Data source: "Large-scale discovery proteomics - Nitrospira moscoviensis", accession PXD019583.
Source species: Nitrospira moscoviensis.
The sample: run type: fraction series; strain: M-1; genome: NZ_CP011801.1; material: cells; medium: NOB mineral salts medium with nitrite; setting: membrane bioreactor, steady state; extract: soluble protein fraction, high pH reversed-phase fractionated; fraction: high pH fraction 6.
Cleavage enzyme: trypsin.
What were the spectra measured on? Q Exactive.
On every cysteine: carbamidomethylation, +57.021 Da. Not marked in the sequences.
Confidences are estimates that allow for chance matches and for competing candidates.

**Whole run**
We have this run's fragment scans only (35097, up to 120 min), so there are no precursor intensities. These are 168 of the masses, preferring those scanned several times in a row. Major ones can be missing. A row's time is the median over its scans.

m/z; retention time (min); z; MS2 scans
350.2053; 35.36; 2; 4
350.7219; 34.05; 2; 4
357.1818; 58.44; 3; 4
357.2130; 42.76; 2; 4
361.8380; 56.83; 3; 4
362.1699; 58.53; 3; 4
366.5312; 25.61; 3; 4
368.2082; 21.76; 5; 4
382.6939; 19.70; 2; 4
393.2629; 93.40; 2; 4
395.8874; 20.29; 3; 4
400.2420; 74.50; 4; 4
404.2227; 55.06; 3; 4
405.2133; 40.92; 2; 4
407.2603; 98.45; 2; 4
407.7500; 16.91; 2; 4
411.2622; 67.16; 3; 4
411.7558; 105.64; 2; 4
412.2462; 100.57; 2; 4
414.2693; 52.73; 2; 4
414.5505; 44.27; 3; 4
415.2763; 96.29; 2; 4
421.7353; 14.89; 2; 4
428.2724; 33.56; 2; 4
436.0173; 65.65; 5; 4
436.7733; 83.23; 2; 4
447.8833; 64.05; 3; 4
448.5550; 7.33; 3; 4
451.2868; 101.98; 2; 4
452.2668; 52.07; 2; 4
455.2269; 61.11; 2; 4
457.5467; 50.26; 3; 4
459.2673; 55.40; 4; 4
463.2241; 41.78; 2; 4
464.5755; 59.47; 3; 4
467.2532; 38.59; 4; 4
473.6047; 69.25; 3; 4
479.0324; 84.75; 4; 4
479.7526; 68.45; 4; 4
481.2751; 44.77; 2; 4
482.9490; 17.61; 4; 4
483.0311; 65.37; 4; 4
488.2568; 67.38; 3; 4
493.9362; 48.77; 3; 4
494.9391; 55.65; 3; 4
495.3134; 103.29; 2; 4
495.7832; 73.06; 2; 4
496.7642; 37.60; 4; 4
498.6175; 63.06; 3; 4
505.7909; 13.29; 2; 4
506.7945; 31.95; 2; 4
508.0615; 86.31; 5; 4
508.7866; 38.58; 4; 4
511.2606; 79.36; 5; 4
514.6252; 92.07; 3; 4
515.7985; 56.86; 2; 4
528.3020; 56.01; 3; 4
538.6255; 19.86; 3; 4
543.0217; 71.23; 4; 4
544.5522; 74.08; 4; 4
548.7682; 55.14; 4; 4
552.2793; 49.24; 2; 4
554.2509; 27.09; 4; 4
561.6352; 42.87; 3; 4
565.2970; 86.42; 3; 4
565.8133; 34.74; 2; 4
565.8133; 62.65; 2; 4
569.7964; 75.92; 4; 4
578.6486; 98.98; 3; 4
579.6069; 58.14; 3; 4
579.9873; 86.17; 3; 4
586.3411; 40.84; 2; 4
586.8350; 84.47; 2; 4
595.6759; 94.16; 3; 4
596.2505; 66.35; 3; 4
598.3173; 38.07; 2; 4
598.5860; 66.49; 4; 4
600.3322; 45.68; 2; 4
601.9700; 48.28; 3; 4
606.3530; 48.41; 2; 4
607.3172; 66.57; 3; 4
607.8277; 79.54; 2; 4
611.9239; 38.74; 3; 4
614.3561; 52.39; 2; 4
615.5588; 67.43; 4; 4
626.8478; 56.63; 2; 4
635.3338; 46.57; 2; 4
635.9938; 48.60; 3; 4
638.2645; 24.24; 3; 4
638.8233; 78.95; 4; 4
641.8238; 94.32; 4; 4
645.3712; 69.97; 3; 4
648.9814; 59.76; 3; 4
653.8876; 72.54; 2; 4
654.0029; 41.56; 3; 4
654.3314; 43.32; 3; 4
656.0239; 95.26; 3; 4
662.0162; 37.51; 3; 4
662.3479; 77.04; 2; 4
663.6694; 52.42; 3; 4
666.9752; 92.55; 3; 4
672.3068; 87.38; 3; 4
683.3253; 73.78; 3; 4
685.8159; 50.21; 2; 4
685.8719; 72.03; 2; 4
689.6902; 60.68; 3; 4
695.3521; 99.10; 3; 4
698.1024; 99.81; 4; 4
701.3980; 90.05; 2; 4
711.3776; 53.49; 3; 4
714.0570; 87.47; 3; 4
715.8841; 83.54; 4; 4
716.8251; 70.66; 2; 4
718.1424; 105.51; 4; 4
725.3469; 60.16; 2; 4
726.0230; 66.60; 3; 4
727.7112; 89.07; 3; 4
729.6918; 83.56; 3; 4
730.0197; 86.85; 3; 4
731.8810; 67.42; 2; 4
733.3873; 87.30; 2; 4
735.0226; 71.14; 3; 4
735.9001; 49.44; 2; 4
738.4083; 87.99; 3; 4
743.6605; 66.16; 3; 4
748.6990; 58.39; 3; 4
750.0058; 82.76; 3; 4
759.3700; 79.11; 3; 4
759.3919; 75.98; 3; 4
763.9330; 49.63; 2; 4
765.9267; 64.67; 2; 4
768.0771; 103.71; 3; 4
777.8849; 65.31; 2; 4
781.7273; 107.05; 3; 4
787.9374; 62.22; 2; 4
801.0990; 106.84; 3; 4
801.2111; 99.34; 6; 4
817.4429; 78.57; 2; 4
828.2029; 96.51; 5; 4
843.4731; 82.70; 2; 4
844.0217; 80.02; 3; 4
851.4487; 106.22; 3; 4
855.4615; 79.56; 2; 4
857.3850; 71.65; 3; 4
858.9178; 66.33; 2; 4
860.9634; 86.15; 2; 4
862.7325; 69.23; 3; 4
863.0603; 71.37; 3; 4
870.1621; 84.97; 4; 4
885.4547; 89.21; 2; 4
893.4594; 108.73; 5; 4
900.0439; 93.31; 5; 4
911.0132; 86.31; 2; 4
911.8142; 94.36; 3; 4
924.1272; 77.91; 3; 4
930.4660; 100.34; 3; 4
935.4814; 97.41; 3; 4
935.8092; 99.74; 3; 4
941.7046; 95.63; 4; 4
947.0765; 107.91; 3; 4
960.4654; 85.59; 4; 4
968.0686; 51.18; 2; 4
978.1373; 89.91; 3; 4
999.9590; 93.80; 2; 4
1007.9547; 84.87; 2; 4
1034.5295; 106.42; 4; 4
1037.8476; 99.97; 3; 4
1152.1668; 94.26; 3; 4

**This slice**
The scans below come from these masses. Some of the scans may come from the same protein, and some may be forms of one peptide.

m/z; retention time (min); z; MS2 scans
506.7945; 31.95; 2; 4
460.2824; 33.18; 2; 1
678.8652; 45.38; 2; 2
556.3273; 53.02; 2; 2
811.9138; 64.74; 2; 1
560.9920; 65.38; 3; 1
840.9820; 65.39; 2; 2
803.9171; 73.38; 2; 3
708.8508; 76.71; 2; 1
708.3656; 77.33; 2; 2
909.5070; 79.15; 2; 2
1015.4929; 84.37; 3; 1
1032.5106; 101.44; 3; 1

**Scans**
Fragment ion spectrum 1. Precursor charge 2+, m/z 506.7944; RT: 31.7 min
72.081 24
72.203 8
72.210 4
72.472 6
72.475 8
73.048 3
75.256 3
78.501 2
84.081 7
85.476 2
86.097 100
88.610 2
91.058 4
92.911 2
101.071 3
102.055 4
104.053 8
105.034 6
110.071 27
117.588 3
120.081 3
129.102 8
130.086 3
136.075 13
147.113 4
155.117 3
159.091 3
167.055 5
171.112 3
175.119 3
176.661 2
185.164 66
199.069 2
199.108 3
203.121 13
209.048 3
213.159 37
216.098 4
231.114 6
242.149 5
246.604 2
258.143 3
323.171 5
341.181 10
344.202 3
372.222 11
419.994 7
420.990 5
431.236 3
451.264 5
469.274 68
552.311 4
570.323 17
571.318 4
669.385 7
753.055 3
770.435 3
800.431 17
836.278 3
Leading candidate: IVMVTPPQK [firm]
Annotation: imm. V at 72.081; imm. K-NH3 at 84.081; imm. L/I at 86.097; imm. Q at 101.071; imm. M at 104.053; y1-H2O at 129.102; y1-NH3 at 130.086; y1 at 147.113; TP-CO internal at 171.112; a2 at 185.164; TP internal at 199.108; VM-CO internal at 203.121; b2 at 213.159; VM internal at 231.114; y2-NH3 at 258.143; PPQ internal at 323.171; b3 at 344.202; y3 at 372.222; y4-H2O at 451.264; y4 at 469.274; y5-H2O at 552.311; y5 at 570.323; y6 at 669.385; y7 at 800.431

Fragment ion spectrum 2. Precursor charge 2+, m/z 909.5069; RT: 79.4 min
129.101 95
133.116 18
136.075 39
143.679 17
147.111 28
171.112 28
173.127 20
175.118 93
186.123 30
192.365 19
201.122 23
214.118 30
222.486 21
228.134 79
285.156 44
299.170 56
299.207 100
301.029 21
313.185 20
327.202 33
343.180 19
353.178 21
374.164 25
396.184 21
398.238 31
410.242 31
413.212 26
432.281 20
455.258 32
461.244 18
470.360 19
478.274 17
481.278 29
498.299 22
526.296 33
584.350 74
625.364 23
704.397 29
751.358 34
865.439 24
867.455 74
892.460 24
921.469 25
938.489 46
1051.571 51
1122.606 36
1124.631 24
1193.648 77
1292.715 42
Leading candidate: LGGVQAVAALAYGTNTIAK [firm]
Annotation: y1-H2O at 129.101; imm. Y at 136.075; y1 at 147.111; b2 at 171.112; y2-NH3 at 201.122; GGV internal at 214.118; b3 at 228.134; GVQ internal at 285.156; VQA internal at 299.170; a4 at 299.207; AVAA internal at 313.185; b4 at 327.202; GTNT internal at 374.164; VQAV internal at 398.238; y4 at 432.281; b5 at 455.258; a6 at 498.299; b6 at 526.296; b7 at 625.364; y7 at 704.397; y8 at 867.455; y9-NH3 at 921.469; y9 at 938.489; y10 at 1051.571; y11 at 1122.606; y12 at 1193.648; y13 at 1292.715

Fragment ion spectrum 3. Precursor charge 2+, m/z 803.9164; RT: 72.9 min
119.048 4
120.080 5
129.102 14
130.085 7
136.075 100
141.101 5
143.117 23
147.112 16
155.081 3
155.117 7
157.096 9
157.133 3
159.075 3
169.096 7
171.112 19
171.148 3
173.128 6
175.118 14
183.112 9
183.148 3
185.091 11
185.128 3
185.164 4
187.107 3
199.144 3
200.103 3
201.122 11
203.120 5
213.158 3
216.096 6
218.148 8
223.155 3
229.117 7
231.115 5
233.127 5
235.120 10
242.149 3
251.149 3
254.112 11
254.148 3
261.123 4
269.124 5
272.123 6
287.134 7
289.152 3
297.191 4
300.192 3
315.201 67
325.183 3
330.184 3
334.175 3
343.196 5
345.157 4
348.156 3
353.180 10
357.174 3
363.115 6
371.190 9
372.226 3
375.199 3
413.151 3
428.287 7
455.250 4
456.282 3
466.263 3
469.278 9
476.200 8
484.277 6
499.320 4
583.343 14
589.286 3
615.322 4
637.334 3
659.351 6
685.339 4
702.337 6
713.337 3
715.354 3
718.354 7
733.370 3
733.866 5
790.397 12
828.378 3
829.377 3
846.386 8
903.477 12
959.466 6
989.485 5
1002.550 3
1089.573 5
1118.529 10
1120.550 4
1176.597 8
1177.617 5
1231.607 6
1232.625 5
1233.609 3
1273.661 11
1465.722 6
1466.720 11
Leading candidate: AVYPSSVLMCAIPAK [firm]
Annotation: y1-H2O at 129.102; y1-NH3 at 130.085; imm. Y at 136.075; PA-CO internal at 141.101; a2 at 143.117; y1 at 147.112; PS-CO internal at 157.096; AI-CO internal at 157.133; PA internal at 169.096; b2 at 171.112; PS internal at 185.091; AI internal at 185.128; VL-CO internal at 185.164; SV internal at 187.107; y2-NH3 at 201.122; VL internal at 213.158; y2 at 218.148; YP-CO internal at 233.127; PSS-H2O internal at 254.112; YP internal at 261.123; PSS internal at 272.123; y3-H2O at 297.191; SVL internal at 300.192; y3 at 315.201; b3 at 334.175; CAI internal at 345.157; YPS internal at 348.156; MCA internal at 363.115; PSSV internal at 371.190; y4 at 428.287; LMCA internal at 476.200; PSSVL internal at 484.277; y5 at 499.320; y12^2 at 637.334; y6 at 659.351; y7 at 790.397; y8 at 903.477; y9 at 1002.550; y10 at 1089.573; y11 at 1176.597; y12 at 1273.661

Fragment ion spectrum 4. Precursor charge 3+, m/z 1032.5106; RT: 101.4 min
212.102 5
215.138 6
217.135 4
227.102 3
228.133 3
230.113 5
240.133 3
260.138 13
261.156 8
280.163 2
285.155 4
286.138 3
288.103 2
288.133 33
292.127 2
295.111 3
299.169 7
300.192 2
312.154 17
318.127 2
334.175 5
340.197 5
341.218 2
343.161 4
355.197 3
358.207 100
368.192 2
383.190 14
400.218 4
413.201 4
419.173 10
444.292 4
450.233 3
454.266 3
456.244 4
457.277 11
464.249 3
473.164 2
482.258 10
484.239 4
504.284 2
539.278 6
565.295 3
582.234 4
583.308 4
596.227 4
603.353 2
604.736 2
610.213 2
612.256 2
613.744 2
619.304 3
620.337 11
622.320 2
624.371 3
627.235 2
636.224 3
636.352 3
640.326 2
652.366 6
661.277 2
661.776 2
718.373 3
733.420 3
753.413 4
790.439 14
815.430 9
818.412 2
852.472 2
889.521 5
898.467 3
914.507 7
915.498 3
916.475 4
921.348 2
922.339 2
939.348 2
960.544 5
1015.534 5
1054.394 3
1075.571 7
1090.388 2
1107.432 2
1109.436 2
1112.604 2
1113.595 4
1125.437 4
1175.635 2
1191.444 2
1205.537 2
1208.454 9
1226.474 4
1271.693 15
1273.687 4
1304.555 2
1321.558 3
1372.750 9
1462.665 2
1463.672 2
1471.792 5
Leading candidate: TWMYQDNDATLGQVVTPVDAVGIYVPGGK as its M+1 isotope [firm]
Annotation: PGG internal at 212.102; TL internal at 215.138; QV internal at 228.133; a2 at 260.138; y3 at 261.156; GQV internal at 285.155; VDA internal at 286.138; b2 at 288.133; YQ internal at 292.127; MY internal at 295.111; LGQ internal at 299.169; VVT internal at 300.192; PVD internal at 312.154; WM internal at 318.127; GIY internal at 334.175; y4-H2O at 340.197; AVGI internal at 341.218; DAVG internal at 343.161; y4 at 358.207; PVDA internal at 383.190; TLGQ internal at 400.218; TPVD internal at 413.201; b3 at 419.173; y5 at 457.277; QDND internal at 473.164; PVDAV internal at 482.258; PVDAVG internal at 539.278; b4 at 582.234; y6 at 620.337; y13^2 at 636.352; y7 at 733.420; y8 at 790.439; y9 at 889.521; b7-H2O at 921.348; b7-NH3 at 922.339; y10 at 960.544; b8 at 1054.394; y11 at 1075.571; b9-H2O at 1107.432; b9 at 1125.437; b10-H2O at 1208.454; b10 at 1226.474; y13 at 1271.693; b11-H2O at 1321.558; y14 at 1372.750; y15 at 1471.792

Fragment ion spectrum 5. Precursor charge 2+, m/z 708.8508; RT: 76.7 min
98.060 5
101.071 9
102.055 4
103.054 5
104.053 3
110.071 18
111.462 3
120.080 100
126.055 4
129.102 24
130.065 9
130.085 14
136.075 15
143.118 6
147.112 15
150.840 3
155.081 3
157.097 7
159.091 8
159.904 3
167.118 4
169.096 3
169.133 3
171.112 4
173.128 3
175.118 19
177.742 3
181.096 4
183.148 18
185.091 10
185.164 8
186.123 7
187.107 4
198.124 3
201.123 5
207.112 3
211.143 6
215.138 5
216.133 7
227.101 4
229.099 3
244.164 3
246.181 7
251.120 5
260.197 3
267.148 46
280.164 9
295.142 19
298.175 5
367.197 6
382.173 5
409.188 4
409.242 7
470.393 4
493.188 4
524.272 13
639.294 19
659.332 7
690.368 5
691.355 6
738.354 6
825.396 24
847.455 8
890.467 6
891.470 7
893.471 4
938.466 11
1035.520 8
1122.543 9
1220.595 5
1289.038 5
Leading candidate: FFSPLSVN(deam)DYVK [firm]
Annotation: imm. F at 120.080; y1-H2O at 129.102; y1-NH3 at 130.085; imm. Y at 136.075; y1 at 147.112; SP-CO internal at 157.097; SV-H2O internal at 169.096; LS-CO internal at 173.128; PL-CO internal at 183.148; SP internal at 185.091; SV internal at 187.107; LS internal at 201.123; PL internal at 211.143; y2 at 246.181; a2 at 267.148; SPL-H2O internal at 280.164; b2 at 295.142; SPL internal at 298.175; b3 at 382.173; y3 at 409.242; VN(deam)DY internal at 493.188; y4 at 524.272; y5 at 639.294; y6 at 738.354; y7 at 825.396; y8 at 938.466; y9 at 1035.520; y10 at 1122.543

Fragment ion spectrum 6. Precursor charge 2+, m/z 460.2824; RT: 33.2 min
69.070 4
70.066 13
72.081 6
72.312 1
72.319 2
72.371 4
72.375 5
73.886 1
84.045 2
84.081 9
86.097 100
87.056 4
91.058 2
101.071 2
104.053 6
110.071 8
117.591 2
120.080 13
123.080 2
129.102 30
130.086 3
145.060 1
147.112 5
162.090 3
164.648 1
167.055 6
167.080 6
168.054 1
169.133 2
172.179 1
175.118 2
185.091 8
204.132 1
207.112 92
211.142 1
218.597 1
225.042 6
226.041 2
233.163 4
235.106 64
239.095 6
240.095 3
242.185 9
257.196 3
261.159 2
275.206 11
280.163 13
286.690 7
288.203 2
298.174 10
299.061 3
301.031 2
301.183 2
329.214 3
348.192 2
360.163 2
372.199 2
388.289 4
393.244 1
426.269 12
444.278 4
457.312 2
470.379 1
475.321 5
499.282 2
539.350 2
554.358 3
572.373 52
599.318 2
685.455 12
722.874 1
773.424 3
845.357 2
Leading candidate: SFIPSLKK [firm]
Annotation: imm. P at 70.066; imm. K-NH3 at 84.081; imm. L/I at 86.097; imm. F at 120.080; y1-H2O at 129.102; y1-NH3 at 130.086; y1 at 147.112; PS-H2O internal at 167.080; PS internal at 185.091; a2 at 207.112; IP internal at 211.142; FI-CO internal at 233.163; b2 at 235.106; LK internal at 242.185; y2-H2O at 257.196; FI internal at 261.159; y2 at 275.206; IPS-H2O internal at 280.163; y5^2 at 286.690; IPS internal at 298.174; SLK internal at 329.214; b3 at 348.192; y3 at 388.289; PSLK internal at 426.269; y4-H2O at 457.312; y4 at 475.321; y5-H2O at 554.358; y5 at 572.373; y6 at 685.455

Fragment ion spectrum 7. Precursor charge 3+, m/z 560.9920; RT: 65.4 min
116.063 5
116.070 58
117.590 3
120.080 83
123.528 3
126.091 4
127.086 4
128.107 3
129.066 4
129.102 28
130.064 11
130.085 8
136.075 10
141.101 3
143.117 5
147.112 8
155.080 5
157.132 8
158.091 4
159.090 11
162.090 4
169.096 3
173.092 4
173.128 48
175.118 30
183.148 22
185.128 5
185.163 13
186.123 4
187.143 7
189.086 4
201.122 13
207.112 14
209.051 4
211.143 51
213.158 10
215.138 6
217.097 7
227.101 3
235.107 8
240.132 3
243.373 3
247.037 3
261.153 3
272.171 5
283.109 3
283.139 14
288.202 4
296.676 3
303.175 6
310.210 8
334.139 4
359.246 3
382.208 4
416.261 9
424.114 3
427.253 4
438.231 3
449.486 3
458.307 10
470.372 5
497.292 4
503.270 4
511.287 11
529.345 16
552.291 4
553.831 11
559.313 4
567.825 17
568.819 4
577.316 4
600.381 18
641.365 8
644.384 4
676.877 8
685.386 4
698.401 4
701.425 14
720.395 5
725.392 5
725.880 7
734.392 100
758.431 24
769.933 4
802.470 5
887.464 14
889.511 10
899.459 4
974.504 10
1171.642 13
Leading candidate: TVPLVPGQSTTALLQR [firm]
Annotation: y1-NH3 at 158.091; a2 at 173.128; y1 at 175.118; b2 at 201.122; y2 at 303.175; y3 at 416.261; y4 at 529.345; y11-H2O^2 at 577.316; y5 at 600.381; y6 at 701.425; y7 at 802.470; y8 at 889.511; y11 at 1171.642
Another precursor seems to contribute: FSEGGWGIIR [z=2] - b2 at 235.107; y2 at 288.202; y4 at 458.307; y5 at 644.384; y7 at 758.431; y8 at 887.464; y9 at 974.504

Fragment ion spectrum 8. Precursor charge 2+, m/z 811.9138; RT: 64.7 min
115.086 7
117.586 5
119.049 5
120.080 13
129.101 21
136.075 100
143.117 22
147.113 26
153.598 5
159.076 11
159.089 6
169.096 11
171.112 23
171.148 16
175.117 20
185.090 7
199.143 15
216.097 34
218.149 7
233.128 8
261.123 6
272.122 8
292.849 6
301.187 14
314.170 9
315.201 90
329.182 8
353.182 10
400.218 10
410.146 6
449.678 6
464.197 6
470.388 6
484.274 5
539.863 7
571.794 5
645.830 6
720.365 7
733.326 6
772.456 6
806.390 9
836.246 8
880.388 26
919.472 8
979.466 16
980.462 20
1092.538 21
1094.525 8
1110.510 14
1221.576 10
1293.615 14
Relative to scan 3, this peptide measures about 15.99 Da heavier. The peaks in common include scan 3's b2, y1, y2 and y3. Moved by the same mass: scan 3's y7 to 806.390, y8 to 919.472.
Leading candidate: AVYPSSVLM(ox)CAIPAK [good]
Annotation: y1-H2O at 129.101; imm. Y at 136.075; a2 at 143.117; y1 at 147.113; b2 at 171.112; y2 at 218.149; PSS internal at 272.122; y3 at 315.201; PSSVL internal at 484.274; y7 at 806.390; y8 at 919.472
Another precursor seems to contribute: TGGLAELVCSNSLGSR [z=2] - b2 at 159.076; y1 at 175.117; b3 at 216.097; b4 at 329.182; b5 at 400.218; y7 at 720.365; y8 at 880.388; y9 at 979.466; y10 at 1092.538

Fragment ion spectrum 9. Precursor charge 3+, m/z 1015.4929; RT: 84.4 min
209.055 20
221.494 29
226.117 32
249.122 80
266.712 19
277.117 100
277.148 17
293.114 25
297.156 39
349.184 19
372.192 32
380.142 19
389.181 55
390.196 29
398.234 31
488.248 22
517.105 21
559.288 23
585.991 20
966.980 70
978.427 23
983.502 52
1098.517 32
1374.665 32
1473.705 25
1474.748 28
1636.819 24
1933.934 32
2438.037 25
Leading candidate: no confident match

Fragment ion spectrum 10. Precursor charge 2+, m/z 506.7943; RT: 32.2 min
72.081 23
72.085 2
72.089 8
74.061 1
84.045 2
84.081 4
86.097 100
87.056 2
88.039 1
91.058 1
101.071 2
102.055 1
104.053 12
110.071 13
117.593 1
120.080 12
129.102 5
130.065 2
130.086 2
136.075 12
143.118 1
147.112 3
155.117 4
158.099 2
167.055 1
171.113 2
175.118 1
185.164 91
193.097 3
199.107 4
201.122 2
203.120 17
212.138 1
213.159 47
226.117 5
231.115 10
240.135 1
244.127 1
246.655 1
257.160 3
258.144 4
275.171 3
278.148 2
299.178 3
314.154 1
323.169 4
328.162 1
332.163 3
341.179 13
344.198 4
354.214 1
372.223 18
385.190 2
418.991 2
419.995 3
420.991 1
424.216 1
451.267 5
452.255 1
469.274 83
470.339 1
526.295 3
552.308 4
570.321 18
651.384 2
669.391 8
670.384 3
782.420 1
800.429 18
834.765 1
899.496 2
The same precursor as scan 1 and at about the same time. The peaks in common include scan 1's b2, b3, y1, y3, y4, y5, y6 and y7.
Leading candidate: IVMVTPPQK [firm]
Annotation: imm. V at 72.081; imm. T at 74.061; imm. Q-NH3 at 84.045; imm. K-NH3 at 84.081; imm. L/I at 86.097; imm. Q at 101.071; imm. M at 104.053; y1-H2O at 129.102; y1-NH3 at 130.086; y1 at 147.112; TP-CO internal at 171.113; a2 at 185.164; TP internal at 199.107; VT internal at 201.122; VM-CO internal at 203.120; b2 at 213.159; PQ internal at 226.117; VM internal at 231.115; y2-H2O at 257.160; y2-NH3 at 258.144; y2 at 275.171; MVT-H2O internal at 314.154; PPQ internal at 323.169; MVT internal at 332.163; b3 at 344.198; y3-H2O at 354.214; y3 at 372.223; TPPQ internal at 424.216; y4-H2O at 451.267; y4 at 469.274; y5-H2O at 552.308; y5 at 570.321; y6-H2O at 651.384; y6 at 669.391; y7-H2O at 782.420; y7 at 800.429; y8 at 899.496

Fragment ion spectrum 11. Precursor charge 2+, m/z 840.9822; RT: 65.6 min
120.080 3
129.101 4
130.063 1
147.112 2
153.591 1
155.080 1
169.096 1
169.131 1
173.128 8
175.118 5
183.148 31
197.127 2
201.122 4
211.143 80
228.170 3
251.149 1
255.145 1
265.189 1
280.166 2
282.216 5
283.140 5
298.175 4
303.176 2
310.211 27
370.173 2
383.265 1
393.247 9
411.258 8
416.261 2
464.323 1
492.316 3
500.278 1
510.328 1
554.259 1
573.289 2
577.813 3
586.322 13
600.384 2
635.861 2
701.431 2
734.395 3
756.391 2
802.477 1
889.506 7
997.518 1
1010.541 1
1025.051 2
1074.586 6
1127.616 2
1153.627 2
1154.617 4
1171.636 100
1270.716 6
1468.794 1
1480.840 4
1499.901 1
The same neutral mass as scan 7, at another charge and at about the same time. Shared peaks include scan 7's y1, y2, y3, y5, y6, y7, y8 and y11.
Leading candidate: TVPLVPGQSTTALLQR [firm]
Annotation: PG internal at 155.080; VP-CO internal at 169.131; a2 at 173.128; y1 at 175.118; PL-CO internal at 183.148; VP internal at 197.127; b2 at 201.122; PL internal at 211.143; b3-H2O at 280.166; PGQ internal at 283.140; b3 at 298.175; y2 at 303.176; VPL internal at 310.211; PGQS internal at 370.173; a4 at 383.265; b4-H2O at 393.247; b4 at 411.258; y3 at 416.261; b5-H2O at 492.316; y9-H2O^2 at 500.278; b5 at 510.328; y11-NH3^2 at 577.813; y11^2 at 586.322; y5 at 600.384; y12^2 at 635.861; y6 at 701.431; y7 at 802.477; y8 at 889.506; y10 at 1074.586; y11-H2O at 1153.627; y11-NH3 at 1154.617; y11 at 1171.636; y12 at 1270.716; y14 at 1480.840

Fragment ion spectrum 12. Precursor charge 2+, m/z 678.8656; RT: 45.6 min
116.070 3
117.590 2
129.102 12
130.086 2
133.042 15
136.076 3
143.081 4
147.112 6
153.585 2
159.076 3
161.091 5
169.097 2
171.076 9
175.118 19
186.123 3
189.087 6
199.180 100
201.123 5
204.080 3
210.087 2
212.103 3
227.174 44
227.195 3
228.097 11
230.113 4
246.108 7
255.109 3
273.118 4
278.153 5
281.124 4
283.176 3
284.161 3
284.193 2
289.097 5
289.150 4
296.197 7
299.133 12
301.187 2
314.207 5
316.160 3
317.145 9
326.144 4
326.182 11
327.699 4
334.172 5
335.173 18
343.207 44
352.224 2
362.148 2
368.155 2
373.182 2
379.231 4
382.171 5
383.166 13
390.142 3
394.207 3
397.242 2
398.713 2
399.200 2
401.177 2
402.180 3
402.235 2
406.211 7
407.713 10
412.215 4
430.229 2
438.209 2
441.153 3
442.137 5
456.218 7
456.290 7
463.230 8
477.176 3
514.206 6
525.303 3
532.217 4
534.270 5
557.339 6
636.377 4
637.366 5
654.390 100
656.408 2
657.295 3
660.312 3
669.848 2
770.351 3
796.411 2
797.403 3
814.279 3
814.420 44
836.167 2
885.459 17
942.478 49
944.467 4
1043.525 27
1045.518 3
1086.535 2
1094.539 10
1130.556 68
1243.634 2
Leading candidate: LLSTGACPTLPAR [firm]
Annotation: imm. C(cam) at 133.042; TG internal at 159.076; ST-CO internal at 161.091; PA internal at 169.097; ST-H2O internal at 171.076; y1 at 175.118; ST internal at 189.087; a2 at 199.180; LS internal at 201.123; TGA-H2O internal at 212.103; b2 at 227.174; STG-H2O internal at 228.097; TGA internal at 230.113; STG internal at 246.108; GAC internal at 289.097; b3-H2O at 296.197; b3 at 314.207; STGA internal at 317.145; y3-NH3 at 326.182; y6^2 at 327.699; y3 at 343.207; TGAC internal at 390.142; b4-H2O at 397.242; y7-H2O^2 at 398.713; y7-NH3^2 at 399.200; y7^2 at 407.713; y4 at 456.290; y9-NH3^2 at 463.230; b6-H2O at 525.303; y5 at 557.339; y6-H2O at 636.377; y6-NH3 at 637.366; y6 at 654.390; y7-H2O at 796.411; y7 at 814.420; y8 at 885.459; y9 at 942.478; y10 at 1043.525; y11 at 1130.556; y12 at 1243.634

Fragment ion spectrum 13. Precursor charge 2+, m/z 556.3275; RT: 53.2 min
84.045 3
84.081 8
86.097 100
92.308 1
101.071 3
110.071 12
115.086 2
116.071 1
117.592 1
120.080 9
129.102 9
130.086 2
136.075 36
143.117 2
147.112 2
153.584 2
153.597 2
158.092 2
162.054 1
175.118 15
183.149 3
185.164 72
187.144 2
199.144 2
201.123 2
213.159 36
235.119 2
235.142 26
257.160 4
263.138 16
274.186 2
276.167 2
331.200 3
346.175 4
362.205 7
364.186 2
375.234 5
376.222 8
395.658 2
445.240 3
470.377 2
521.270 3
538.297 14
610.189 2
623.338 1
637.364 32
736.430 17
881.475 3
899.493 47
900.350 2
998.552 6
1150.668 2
Leading candidate: IVYVVYTVR [firm]
Annotation: imm. L/I at 86.097; imm. Y at 136.075; y1-NH3 at 158.092; y1 at 175.118; a2 at 185.164; VV internal at 199.144; TV internal at 201.123; b2 at 213.159; VY-CO internal at 235.142; y2-NH3 at 257.160; VY internal at 263.138; y2 at 274.186; VYT-H2O internal at 346.175; VYV internal at 362.205; VYT internal at 364.186; y3 at 375.234; b3 at 376.222; y4-NH3 at 521.270; y4 at 538.297; y5 at 637.364; y6 at 736.430; y7-H2O at 881.475; y7 at 899.493; y8 at 998.552

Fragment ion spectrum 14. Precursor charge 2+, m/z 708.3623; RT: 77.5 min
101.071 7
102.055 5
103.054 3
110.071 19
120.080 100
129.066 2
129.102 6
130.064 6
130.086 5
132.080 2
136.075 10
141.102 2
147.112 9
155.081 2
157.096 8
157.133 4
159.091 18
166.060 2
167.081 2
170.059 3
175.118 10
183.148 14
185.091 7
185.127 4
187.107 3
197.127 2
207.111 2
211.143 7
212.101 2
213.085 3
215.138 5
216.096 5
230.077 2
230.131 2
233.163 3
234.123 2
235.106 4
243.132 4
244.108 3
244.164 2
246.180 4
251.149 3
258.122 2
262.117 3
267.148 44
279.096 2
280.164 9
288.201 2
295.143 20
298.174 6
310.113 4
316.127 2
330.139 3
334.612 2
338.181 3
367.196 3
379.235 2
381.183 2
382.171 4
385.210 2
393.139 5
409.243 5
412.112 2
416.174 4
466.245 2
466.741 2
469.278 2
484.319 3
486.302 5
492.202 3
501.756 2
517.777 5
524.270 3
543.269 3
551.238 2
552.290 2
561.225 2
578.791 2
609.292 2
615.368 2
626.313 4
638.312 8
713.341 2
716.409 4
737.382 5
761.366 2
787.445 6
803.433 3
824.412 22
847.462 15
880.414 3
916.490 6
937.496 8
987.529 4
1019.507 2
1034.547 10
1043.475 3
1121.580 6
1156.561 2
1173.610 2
Against scan 5, this peptide measures about 0.98 Da lighter. Recurring here: scan 5's b2, b3, y1, y2, y3 and y4. Shifted by that mass: scan 5's y5 to 638.312, y6 to 737.382, y7 to 824.412, y8 to 937.496, y9 to 1034.547.
Leading candidate: FFSPLSVNDYVK [firm]
Annotation: imm. F at 120.080; y1-H2O at 129.102; y1-NH3 at 130.086; imm. Y at 136.075; y1 at 147.112; SP-CO internal at 157.096; SP-H2O internal at 167.081; PL-CO internal at 183.148; SP internal at 185.091; SV internal at 187.107; FS-CO internal at 207.111; PL internal at 211.143; ND internal at 230.077; FS internal at 235.106; y2 at 246.180; a2 at 267.148; DY internal at 279.096; SPL-H2O internal at 280.164; b2 at 295.143; SPL internal at 298.174; b3 at 382.171; SPLS internal at 385.210; NDY internal at 393.139; y3 at 409.243; SVND internal at 416.174; y9^2 at 517.777; y4 at 524.270; y10-H2O^2 at 552.290; y11-NH3^2 at 626.313; y5 at 638.312; y6 at 737.382; y7 at 824.412; y8 at 937.496; y9 at 1034.547; y10 at 1121.580
Another precursor seems to contribute: IEWAEATMPVLR [z=2] - y1 at 175.118; b2 at 243.132; y2 at 288.201; y4 at 484.319; y6 at 716.409; y7 at 787.445; y8 at 916.490; y9 at 987.529; y10 at 1173.610

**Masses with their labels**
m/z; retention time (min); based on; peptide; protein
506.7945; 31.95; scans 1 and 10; IVMVTPPQK; hisD
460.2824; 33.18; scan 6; SFIPSLKK; hisD
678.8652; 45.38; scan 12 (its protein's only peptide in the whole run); LLSTGACPTLPAR; PIN domain-containing protein (A0A0K2GIK8) (rests on one peptide)
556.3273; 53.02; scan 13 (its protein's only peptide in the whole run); IVYVVYTVR; BrnT family toxin (A0A0K2G8R8) (rests on one peptide)
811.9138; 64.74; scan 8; AVYPSSVLM(ox)CAIPAK; hisD
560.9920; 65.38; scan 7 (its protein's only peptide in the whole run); TVPLVPGQSTTALLQR; rfaEb (rests on one peptide)
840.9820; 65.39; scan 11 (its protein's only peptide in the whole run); TVPLVPGQSTTALLQR; rfaEb (rests on one peptide)
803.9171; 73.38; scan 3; AVYPSSVLMCAIPAK; hisD
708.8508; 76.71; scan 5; FFSPLSVN(deam)DYVK; hisD
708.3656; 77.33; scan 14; FFSPLSVNDYVK; hisD
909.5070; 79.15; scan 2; LGGVQAVAALAYGTNTIAK; hisD
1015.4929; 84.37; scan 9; not assigned; -
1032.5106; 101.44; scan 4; TWMYQDNDATLGQVVTPVDAVGIYVPGGK as its M+1 isotope; hisD

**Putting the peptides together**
- Scans 1, 2, 3, 4, 5, 6, 8, 10 and 14: 6 peptides of Histidinol dehydrogenase (hisD, A0A0K2G8J1). These scans cover residues 10-17, 105-148, 155-163, 185-203 and 376-387 of its 427 residues.